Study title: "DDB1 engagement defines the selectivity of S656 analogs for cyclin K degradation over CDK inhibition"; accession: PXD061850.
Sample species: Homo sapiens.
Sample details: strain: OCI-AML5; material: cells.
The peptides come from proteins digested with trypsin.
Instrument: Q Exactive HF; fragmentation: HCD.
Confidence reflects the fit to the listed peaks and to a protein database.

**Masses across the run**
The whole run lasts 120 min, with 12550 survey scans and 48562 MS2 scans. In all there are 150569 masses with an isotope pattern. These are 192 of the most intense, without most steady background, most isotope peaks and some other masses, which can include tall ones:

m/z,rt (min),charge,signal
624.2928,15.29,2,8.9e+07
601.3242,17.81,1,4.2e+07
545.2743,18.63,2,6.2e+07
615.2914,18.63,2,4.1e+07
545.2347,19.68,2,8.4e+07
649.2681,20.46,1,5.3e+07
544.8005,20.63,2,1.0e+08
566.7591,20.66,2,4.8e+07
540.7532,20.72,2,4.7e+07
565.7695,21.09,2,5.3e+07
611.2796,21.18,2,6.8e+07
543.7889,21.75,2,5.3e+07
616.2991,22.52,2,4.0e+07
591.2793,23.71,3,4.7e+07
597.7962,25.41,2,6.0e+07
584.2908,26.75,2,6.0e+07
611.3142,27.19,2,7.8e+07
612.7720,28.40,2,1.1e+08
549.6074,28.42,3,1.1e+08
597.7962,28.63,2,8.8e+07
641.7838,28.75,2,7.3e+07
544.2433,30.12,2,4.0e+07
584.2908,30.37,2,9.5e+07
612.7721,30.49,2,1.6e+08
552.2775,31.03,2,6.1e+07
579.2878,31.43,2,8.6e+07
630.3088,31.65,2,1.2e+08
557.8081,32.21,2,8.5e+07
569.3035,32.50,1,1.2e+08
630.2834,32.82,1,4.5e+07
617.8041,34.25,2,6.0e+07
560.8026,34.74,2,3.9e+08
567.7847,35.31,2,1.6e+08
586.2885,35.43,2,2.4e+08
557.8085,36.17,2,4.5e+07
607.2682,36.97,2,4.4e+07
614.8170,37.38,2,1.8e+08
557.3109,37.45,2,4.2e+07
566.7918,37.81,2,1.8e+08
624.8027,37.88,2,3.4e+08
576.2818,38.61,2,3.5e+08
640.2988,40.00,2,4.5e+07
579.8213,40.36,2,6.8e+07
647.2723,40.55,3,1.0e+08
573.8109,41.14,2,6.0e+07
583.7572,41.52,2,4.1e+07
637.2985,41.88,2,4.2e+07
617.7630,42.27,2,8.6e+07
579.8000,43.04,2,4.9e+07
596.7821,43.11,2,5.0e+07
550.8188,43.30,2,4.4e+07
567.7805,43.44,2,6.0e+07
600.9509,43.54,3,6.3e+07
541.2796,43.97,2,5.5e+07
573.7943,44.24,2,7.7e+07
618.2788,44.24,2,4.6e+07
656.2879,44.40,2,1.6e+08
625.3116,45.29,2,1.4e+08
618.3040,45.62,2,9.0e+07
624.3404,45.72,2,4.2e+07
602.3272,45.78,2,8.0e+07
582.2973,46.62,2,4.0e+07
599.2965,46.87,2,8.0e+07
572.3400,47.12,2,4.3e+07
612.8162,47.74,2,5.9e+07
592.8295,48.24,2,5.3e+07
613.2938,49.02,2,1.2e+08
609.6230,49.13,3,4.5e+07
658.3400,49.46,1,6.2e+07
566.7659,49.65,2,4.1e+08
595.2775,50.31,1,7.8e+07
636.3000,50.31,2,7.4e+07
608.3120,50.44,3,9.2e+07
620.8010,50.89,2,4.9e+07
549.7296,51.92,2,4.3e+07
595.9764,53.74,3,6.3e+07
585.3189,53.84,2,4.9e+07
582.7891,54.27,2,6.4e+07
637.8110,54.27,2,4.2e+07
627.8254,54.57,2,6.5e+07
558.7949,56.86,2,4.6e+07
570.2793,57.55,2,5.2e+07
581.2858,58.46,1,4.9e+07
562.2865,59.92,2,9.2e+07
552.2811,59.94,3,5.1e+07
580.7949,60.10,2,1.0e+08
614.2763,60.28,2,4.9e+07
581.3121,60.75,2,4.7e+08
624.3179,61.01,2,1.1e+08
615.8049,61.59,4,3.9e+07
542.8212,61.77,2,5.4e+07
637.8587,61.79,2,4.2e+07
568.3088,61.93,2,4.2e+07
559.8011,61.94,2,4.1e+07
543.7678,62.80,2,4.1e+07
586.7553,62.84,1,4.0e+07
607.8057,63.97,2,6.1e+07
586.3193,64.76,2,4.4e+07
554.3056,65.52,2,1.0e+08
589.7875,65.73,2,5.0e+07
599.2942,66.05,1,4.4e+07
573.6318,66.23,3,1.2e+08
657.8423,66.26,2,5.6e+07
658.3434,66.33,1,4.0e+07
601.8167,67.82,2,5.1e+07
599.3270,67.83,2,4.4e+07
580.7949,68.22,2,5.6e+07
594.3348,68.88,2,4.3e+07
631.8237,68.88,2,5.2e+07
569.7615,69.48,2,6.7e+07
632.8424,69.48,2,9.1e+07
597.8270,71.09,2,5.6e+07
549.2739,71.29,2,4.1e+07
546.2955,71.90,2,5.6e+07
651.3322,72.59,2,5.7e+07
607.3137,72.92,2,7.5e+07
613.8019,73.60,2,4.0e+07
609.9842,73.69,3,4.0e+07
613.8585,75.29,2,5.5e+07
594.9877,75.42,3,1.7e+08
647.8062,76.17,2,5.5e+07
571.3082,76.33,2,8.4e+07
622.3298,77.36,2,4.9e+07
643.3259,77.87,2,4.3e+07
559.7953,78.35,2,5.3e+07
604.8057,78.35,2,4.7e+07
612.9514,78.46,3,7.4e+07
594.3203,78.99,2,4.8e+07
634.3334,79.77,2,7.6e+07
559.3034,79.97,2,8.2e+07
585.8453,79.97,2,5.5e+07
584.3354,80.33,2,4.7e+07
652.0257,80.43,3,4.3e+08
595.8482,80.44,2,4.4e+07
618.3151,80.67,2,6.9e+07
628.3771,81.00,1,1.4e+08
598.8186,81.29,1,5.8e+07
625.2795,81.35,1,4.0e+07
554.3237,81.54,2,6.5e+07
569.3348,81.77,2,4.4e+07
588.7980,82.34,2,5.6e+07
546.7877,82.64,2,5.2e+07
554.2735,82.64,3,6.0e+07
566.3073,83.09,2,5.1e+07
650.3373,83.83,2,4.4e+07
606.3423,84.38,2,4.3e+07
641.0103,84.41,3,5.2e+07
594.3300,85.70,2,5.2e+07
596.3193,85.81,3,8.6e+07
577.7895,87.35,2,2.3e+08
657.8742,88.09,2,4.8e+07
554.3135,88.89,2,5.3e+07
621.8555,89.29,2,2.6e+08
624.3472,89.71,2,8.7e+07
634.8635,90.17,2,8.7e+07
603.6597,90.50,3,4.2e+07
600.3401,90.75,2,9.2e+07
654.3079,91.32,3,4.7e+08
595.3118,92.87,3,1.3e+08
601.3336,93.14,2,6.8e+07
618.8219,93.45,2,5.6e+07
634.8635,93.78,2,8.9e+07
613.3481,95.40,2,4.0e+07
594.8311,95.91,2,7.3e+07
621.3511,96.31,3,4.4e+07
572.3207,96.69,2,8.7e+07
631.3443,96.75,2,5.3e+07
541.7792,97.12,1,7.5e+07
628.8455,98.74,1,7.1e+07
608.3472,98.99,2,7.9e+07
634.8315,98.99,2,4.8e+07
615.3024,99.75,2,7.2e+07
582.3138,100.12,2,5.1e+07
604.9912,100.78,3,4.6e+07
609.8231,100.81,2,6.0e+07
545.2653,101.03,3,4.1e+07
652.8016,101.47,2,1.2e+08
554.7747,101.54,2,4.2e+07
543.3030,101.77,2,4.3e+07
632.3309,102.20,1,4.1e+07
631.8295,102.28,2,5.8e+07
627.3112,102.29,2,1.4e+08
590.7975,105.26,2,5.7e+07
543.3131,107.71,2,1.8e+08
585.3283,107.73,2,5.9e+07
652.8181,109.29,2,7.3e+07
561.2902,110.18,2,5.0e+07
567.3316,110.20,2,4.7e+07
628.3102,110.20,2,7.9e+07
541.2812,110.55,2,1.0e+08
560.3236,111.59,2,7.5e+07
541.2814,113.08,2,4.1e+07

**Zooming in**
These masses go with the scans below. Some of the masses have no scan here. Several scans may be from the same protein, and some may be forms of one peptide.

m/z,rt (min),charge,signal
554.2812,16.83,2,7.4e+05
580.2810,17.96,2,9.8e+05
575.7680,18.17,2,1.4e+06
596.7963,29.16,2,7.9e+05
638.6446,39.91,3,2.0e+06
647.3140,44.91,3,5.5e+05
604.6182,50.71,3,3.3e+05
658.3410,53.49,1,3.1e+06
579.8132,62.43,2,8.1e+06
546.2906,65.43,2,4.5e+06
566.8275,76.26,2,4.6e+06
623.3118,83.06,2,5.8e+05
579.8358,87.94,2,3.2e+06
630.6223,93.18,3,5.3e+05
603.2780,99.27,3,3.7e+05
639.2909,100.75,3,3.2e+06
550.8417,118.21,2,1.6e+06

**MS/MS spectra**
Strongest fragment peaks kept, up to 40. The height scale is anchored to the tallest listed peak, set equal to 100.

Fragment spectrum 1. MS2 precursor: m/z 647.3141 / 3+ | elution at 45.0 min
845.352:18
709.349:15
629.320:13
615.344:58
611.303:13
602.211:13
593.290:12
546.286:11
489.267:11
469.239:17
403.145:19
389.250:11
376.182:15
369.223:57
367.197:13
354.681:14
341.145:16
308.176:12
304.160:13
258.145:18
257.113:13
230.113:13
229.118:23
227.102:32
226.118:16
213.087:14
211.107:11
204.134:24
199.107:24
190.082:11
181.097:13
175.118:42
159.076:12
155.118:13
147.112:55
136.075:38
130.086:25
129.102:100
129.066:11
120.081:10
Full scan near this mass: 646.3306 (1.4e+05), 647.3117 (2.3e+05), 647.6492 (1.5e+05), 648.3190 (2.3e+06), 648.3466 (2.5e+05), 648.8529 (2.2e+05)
Best candidate: (+26.02)-ETKPEPMEEDLPENKK (confidence 35%)
Source protein: Stress-induced-phosphoprotein 1 (STIP1, P31948), if the peptide is right
Matched peaks:
147.112  y1
389.250  y3
615.344  y5
308.176  y5 2+
257.113  b2
611.303  b5
354.681  b6 2+
129.102  y1-H2O
130.086  y1-NH3
367.197  b3-H2O
593.290  b5-H2O
229.118  a2
341.145  int(PEN)
469.239  int(PENK)
602.211  int(PMEED)

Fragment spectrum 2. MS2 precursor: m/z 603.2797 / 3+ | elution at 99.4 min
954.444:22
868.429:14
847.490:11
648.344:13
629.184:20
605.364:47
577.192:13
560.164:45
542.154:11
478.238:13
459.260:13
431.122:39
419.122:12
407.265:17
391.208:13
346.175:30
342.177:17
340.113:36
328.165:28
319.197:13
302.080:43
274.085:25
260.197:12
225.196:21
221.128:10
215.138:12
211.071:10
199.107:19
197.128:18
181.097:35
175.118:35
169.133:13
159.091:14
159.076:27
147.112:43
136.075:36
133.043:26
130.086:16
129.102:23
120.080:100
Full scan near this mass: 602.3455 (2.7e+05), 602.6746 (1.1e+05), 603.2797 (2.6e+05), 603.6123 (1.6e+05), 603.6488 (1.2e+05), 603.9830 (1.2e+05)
Best candidate: (+26.02)-DC(+57.02)EEC(+57.02)IQLEPTFIK (confidence 90%)
Source protein: Stress-induced-phosphoprotein 1 (STIP1, P31948)
Matched peaks:
147.112  y1
260.197  y2
407.265  y3
605.364  y5
847.490  y7
302.080  b2
431.122  b3
560.164  b4
129.102  y1-H2O
130.086  y1-NH3
542.154  b4-H2O
274.085  a2
181.097  int(PT-H2O)
199.107  int(PT)
328.165  int(PTF-H2O)
346.175  int(PTF)
419.122  int(C(+57.02)EE)
459.260  int(PTFI)
120.080  immonium F
133.043  immonium C(cam)

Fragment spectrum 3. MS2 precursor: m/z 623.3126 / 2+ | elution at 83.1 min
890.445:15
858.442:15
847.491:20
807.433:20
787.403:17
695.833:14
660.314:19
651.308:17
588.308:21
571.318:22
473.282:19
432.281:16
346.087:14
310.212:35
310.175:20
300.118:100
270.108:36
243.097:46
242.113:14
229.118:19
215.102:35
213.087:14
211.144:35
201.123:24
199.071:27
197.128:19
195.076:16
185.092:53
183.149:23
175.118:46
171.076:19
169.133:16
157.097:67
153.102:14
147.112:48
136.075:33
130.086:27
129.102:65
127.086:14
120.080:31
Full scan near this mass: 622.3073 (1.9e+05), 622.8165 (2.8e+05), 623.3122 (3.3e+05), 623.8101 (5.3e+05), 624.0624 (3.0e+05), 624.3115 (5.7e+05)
Best candidate: (+26.02)-TDLDDDITALK (confidence 35%)
Source protein: Parafibromin (CDC73, Q6P1J9), if the peptide is right
Matched peaks:
147.112  y1
432.281  y4
890.445  y8
243.097  b2
129.102  y1-H2O
130.086  y1-NH3
215.102  a2

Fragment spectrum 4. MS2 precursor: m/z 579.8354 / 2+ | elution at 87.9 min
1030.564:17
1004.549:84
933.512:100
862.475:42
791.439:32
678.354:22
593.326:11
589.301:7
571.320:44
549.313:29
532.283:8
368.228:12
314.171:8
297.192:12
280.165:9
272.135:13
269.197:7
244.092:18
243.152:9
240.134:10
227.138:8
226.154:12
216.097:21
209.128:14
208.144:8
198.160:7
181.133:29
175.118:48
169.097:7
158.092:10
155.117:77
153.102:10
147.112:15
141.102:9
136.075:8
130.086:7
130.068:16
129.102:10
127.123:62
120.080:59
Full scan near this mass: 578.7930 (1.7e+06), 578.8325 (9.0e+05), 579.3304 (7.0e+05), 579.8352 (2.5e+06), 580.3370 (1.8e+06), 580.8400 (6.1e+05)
Best candidate: (+26.02)-KAAALEFLNR (confidence 90%)
Source protein: Stress-induced-phosphoprotein 1 (STIP1, P31948)
Matched peaks:
175.118  y1
549.313  y4
678.354  y5
791.439  y6
862.475  y7
933.512  y8
1004.549  y9
155.117  b1
226.154  b2
297.192  b3
368.228  b4
158.092  y1-NH3
272.135  y2-NH3
532.283  y4-NH3
208.144  b2-H2O
209.128  b2-NH3
280.165  b3-NH3
593.326  b6-NH3
127.123  a1
198.160  a2
269.197  a3
571.320  precursor-NH3 2+
314.171  int(ALE)
120.080  immonium F

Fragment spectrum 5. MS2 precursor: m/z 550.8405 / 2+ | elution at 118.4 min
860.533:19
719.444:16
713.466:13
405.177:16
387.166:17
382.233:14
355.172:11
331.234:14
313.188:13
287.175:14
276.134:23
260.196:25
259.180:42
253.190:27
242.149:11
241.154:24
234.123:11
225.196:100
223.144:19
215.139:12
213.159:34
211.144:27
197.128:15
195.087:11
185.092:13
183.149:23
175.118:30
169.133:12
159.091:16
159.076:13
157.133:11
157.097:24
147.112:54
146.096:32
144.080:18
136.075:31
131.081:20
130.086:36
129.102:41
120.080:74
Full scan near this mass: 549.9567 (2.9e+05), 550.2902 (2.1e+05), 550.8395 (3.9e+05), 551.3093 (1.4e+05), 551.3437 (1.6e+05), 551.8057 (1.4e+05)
Best candidate: (+26.02)-LLEFQLALK (confidence 90%)
Source protein: Stress-induced-phosphoprotein 1 (STIP1, P31948)
Matched peaks:
147.112  y1
260.196  y2
331.234  y3
719.444  y6
253.190  b2
382.233  b3
129.102  y1-H2O
130.086  y1-NH3
225.196  a2
313.188  int(QLA)
387.166  int(EFQ-H2O)
405.177  int(EFQ)
120.080  immonium F

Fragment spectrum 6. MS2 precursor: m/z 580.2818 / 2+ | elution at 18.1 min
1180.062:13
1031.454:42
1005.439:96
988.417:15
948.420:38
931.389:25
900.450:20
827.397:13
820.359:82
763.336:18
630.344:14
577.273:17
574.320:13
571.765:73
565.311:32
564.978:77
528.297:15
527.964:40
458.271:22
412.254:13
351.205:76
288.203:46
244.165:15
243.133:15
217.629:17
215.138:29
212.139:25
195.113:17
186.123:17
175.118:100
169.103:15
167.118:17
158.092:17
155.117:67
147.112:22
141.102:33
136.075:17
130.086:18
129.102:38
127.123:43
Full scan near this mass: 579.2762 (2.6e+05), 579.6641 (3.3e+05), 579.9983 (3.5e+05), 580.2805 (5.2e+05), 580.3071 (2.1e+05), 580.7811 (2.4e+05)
Best candidate: (+26.02)-KGQGGEC(+57.02)EIR (confidence 90%)
Source protein: Kinesin-like protein KIFC1 (KIFC1, Q9BW19)
Matched peaks:
175.118  y1
288.203  y2
577.273  y4
763.336  y6
820.359  y7
948.420  y8
1005.439  y9
155.117  b1
212.139  b2
158.092  y1-NH3
931.389  y8-NH3
988.417  y9-NH3
195.113  b2-NH3
127.123  a1
571.765  precursor-NH3 2+
215.138  int(EI-CO)
243.133  int(EI)

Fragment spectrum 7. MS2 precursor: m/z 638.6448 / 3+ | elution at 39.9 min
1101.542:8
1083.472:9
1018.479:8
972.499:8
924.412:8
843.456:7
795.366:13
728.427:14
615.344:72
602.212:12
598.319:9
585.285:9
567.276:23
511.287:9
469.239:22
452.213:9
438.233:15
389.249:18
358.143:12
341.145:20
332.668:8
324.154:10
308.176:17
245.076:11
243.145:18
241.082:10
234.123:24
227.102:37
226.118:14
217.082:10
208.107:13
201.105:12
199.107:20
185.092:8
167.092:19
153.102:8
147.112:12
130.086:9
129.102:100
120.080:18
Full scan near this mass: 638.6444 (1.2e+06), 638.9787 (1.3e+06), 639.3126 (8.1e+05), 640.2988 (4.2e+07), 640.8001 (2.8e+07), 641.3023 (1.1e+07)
Best candidate: ETKPEPMEEDLPENKK (confidence 99%)
Source protein: Stress-induced-phosphoprotein 1 (STIP1, P31948)
Matched peaks:
147.112  y1
389.249  y3
615.344  y5
308.176  y5 2+
728.427  y6
843.456  y7
972.499  y8
1101.542  y9
585.285  b5
129.102  y1-H2O
130.086  y1-NH3
598.319  y5-NH3
438.233  b4-H2O
567.276  b5-H2O
332.668  b6-H2O 2+
795.366  b7-H2O
924.412  b8-H2O
324.154  int(PEP)
341.145  int(PEN)
358.143  int(EPM)
469.239  int(PENK)
602.212  int(PMEED)

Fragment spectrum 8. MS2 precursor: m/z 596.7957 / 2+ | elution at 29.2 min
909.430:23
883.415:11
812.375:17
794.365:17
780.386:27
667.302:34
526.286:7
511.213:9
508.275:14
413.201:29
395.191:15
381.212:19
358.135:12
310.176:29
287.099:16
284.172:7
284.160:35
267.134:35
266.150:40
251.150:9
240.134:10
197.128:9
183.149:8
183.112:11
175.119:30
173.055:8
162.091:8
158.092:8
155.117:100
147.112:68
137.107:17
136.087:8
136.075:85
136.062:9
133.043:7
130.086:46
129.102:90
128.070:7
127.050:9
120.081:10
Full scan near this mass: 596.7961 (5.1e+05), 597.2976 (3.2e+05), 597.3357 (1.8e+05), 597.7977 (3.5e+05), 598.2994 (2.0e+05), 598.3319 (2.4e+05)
Best candidate: (+26.02)-EKELGNDAYK (confidence 90%)
Source protein: Stress-induced-phosphoprotein 1 (STIP1, P31948)
Matched peaks:
147.112  y1
310.176  y2
381.212  y3
667.302  y6
780.386  y7
909.430  y8
284.160  b2
413.201  b3
526.286  b4
812.375  b7
883.415  b8
129.102  y1-H2O
130.086  y1-NH3
266.150  b2-H2O
267.134  b2-NH3
395.191  b3-H2O
508.275  b4-H2O
794.365  b7-H2O
128.070  a1
287.099  int(GND)
358.135  int(GNDA)
136.075  immonium Y

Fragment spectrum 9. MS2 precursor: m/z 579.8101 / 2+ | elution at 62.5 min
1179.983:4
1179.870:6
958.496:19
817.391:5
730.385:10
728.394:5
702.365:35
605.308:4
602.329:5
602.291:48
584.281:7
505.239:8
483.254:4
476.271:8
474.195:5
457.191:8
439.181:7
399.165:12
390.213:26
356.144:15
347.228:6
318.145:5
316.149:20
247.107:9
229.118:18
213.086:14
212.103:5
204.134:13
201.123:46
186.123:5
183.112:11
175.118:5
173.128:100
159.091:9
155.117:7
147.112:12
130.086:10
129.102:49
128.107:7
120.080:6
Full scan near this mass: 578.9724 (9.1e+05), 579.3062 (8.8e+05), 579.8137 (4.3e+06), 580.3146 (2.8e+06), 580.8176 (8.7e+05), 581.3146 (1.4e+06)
Best candidate: TVDLKPDWGK (confidence 99%)
Source protein: Stress-induced-phosphoprotein 1 (STIP1, P31948)
Matched peaks:
147.112  y1
204.134  y2
390.213  y3
505.239  y4
602.291  y5
730.385  y6
958.496  y8
201.123  b2
316.149  b3
129.102  y1-H2O
130.086  y1-NH3
186.123  y2-H2O
584.281  y5-H2O
183.112  b2-H2O
173.128  a2
213.086  int(PD)
229.118  int(DL)
399.165  int(PDW)
159.091  immonium W

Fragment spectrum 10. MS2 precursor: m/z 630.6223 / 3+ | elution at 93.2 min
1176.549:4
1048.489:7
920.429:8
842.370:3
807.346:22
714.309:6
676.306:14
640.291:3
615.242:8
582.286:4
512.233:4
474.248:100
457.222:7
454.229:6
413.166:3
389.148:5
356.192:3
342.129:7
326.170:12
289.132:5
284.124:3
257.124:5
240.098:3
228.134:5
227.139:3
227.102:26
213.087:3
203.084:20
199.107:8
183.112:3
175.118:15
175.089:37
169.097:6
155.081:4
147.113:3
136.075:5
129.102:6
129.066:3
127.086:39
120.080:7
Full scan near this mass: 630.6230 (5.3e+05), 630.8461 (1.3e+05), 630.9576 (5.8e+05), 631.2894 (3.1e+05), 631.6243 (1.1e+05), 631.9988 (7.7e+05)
Best candidate: AMADPEVQQIMSDPAMR (confidence 99%)
Source protein: Stress-induced-phosphoprotein 1 (STIP1, P31948)
Matched peaks:
175.118  y1
474.248  y4
676.306  y6
807.346  y7
920.429  y8
1048.489  y9
1176.549  y10
203.084  b2
389.148  b4
615.242  b6
714.309  b7
842.370  b8
289.132  y2-NH3
457.222  y4-NH3
175.089  a2
169.097  int(PA)
199.107  int(PE-CO)
213.087  int(DP)
227.102  int(PE)
228.134  int(VQ)
257.124  int(QQ)
284.124  int(ADP)
326.170  int(PEV)
342.129  int(DPE)
356.192  int(VQQ)
413.166  int(ADPE)
454.229  int(PEVQ)
582.286  int(PEVQQ)

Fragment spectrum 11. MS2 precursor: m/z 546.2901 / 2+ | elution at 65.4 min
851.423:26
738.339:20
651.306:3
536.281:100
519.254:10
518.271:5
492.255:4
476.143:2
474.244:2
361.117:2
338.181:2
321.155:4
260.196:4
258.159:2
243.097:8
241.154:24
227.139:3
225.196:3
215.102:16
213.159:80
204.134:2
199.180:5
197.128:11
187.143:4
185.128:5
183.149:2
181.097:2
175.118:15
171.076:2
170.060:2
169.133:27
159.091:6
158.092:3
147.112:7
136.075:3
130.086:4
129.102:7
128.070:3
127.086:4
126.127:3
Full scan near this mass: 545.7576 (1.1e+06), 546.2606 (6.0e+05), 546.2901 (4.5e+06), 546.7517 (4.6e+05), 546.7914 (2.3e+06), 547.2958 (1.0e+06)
Best candidate: (+26.02)-TLLSDPTYR (confidence 90%)
Source protein: Stress-induced-phosphoprotein 1 (STIP1, P31948)
Matched peaks:
175.118  y1
338.181  y2
536.281  y4
651.306  y5
738.339  y6
851.423  y7
128.070  b1
241.154  b2
158.092  y1-NH3
321.155  y2-NH3
518.271  y4-H2O
519.254  y4-NH3
474.244  y8-NH3 2+
213.159  a2
136.075  immonium Y

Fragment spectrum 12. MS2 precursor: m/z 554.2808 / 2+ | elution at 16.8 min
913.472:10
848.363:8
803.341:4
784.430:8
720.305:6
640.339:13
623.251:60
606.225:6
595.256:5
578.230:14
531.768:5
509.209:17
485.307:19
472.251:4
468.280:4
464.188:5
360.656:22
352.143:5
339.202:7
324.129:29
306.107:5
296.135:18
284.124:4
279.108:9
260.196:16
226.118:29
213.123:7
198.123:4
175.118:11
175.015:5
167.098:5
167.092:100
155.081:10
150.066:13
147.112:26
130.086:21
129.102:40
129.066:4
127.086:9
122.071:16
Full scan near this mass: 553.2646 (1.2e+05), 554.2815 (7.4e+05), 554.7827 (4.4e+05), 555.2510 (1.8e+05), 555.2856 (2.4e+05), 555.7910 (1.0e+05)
Best candidate: (+57.02)-HEANNPQLK (confidence 50%); H(+57.02)EANNPQLK (confidence 40%)
Localization is not certain.
Source protein: Stress-induced-phosphoprotein 1 (STIP1, P31948)
Matched peaks (best match):
147.112  y1
260.196  y2
485.307  y4
784.430  y7
913.472  y8
324.129  b2
509.209  b4
623.251  b5
720.305  b6
360.656  b6 2+
848.363  b7
129.102  y1-H2O
130.086  y1-NH3
468.280  y4-NH3
606.225  b5-NH3
352.143  b6-NH3 2+
167.092  a1
296.135  a2
595.256  a5
198.123  int(PQ-CO)
226.118  int(PQ)
339.202  int(PQL)

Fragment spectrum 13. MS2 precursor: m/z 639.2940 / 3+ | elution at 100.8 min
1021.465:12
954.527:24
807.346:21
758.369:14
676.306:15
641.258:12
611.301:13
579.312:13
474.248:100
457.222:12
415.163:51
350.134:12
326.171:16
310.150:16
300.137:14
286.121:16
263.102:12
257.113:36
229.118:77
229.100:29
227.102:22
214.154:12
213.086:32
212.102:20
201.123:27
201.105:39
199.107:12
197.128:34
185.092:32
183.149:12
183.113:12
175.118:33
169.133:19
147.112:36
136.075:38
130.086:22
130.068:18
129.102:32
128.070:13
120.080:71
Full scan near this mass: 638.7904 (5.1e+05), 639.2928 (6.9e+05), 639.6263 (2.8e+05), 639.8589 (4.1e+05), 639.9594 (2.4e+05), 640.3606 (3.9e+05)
Compared with scan 10, the neutral mass is about 26.02 Da heavier. Shared peaks include scan 10's y1, y4, y6 and y7. Moved by the same mass: that scan's b2 to 229.100, b4 to 415.163, b6 to 641.258.
Best candidate: (+26.02)-AMADPEVQQIMSDPAMR (confidence 90%)
Source protein: Stress-induced-phosphoprotein 1 (STIP1, P31948)
Matched peaks:
175.118  y1
474.248  y4
676.306  y6
807.346  y7
229.100  b2
300.137  b3
415.163  b4
641.258  b6
457.222  y4-NH3
201.105  a2
326.171  int(PEV)

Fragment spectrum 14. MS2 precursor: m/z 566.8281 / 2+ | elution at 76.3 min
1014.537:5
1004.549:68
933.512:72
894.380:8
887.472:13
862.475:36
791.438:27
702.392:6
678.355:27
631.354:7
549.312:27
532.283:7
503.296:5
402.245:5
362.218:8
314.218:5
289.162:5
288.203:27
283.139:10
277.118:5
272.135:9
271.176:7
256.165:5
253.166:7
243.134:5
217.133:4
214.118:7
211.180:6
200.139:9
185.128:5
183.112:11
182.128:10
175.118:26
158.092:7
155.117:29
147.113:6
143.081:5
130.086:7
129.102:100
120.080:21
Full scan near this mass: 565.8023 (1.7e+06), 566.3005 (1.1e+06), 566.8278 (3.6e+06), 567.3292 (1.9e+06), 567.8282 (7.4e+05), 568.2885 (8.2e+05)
Relative to scan 4, the neutral mass is about 26.01 Da lighter. The peaks in common include scan 4's y1, y4, y5, y6, y7, y8 and y9. Moved by the same mass: that scan's b2 to 200.139, b3 to 271.176.
Best candidate: KAAALEFLNR (confidence 99%)
Source protein: Stress-induced-phosphoprotein 1 (STIP1, P31948)
Matched peaks:
175.118  y1
289.162  y2
402.245  y3
549.312  y4
678.355  y5
791.438  y6
862.475  y7
933.512  y8
1004.549  y9
200.139  b2
271.176  b3
158.092  y1-NH3
272.135  y2-NH3
532.283  y4-NH3
182.128  b2-H2O
183.112  b2-NH3
253.166  b3-H2O
143.081  int(AA)
185.128  int(AL)
214.118  int(AAA)
243.134  int(LE)
256.165  int(AAL)
277.118  int(EF)
120.080  immonium F

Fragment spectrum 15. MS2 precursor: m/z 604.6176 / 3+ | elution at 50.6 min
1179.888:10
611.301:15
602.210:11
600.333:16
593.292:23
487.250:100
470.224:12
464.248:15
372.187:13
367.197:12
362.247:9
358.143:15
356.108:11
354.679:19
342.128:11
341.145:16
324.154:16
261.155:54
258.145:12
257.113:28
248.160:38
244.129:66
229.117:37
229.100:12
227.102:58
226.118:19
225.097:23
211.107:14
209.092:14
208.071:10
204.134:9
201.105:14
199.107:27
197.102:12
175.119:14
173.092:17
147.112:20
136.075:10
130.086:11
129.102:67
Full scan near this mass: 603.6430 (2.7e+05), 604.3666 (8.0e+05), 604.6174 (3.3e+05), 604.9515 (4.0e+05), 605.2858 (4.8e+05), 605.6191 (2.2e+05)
Best candidate: (+26.02)-ETKPEPMEEDLPENK (confidence 90%)
Source protein: Stress-induced-phosphoprotein 1 (STIP1, P31948)
Matched peaks:
147.112  y1
261.155  y2
487.250  y4
244.129  y4 2+
600.333  y5
257.113  b2
611.301  b5
354.679  b6 2+
129.102  y1-H2O
130.086  y1-NH3
372.187  y3-H2O
470.224  y4-NH3
367.197  b3-H2O
464.248  b4-H2O
593.292  b5-H2O
229.117  a2
199.107  int(PE-CO)
201.105  int(PM-CO)
209.092  int(PE-H2O)
227.102  int(PE)
229.100  int(PM)
324.154  int(PEP)
341.145  int(PEN)
358.143  int(EPM)
602.210  int(PMEED)

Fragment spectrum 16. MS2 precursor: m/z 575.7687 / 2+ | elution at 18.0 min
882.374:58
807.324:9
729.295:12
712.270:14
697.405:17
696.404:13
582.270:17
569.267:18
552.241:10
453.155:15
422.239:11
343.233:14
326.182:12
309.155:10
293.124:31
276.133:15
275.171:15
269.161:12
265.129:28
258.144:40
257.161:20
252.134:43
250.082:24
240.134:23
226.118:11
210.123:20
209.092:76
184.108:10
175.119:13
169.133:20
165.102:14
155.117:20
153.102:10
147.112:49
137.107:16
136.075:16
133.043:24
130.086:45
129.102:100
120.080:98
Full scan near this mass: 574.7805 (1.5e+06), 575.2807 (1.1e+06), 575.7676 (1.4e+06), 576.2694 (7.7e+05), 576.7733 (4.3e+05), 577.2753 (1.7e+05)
Best candidate: (+26.02)-NKGNEC(+57.02)FQK (confidence 90%)
Source protein: Stress-induced-phosphoprotein 1 (STIP1, P31948)
Matched peaks:
147.112  y1
275.171  y2
422.239  y3
582.270  y4
882.374  y7
269.161  b2
326.182  b3
569.267  b5
729.295  b6
129.102  y1-H2O
130.086  y1-NH3
257.161  y2-H2O
258.144  y2-NH3
252.134  b2-NH3
309.155  b3-NH3
552.241  b5-NH3
276.133  b5-H2O 2+
712.270  b6-NH3
120.080  immonium F
133.043  immonium C(cam)

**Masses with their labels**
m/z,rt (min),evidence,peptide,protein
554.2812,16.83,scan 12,(+57.02)-HEANNPQLK (site uncertain),STIP1
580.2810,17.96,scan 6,(+26.02)-KGQGGEC(+57.02)EIR,KIFC1
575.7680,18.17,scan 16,(+26.02)-NKGNEC(+57.02)FQK,STIP1
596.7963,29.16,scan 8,(+26.02)-EKELGNDAYK,STIP1
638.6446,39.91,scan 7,ETKPEPMEEDLPENKK,STIP1
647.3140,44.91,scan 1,(+26.02)-ETKPEPMEEDLPENKK (only a guess),"STIP1, if the peptide is right"
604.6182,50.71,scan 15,(+26.02)-ETKPEPMEEDLPENK,STIP1
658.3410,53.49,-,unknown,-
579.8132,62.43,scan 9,TVDLKPDWGK,STIP1
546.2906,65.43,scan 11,(+26.02)-TLLSDPTYR,STIP1
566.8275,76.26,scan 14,KAAALEFLNR,STIP1
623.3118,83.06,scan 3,(+26.02)-TDLDDDITALK (only a guess),"CDC73, if the peptide is right"
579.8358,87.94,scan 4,(+26.02)-KAAALEFLNR,STIP1
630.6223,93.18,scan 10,AMADPEVQQIMSDPAMR,STIP1
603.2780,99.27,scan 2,(+26.02)-DC(+57.02)EEC(+57.02)IQLEPTFIK,STIP1
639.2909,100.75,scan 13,(+26.02)-AMADPEVQQIMSDPAMR,STIP1
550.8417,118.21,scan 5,(+26.02)-LLEFQLALK,STIP1

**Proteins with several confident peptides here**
- Scans 2, 4, 5, 7, 8, 9, 10, 11, 12, 13, 14, 15 and 16: 11 peptides of Stress-induced-phosphoprotein 1 (STIP1, P31948). These scans cover residues 64-73, 78-87, 101-109, 145-153, 208-223, 228-237, 365-373, 407-429 and 489-505 of its 543 residues. Scan 1 may belong here too.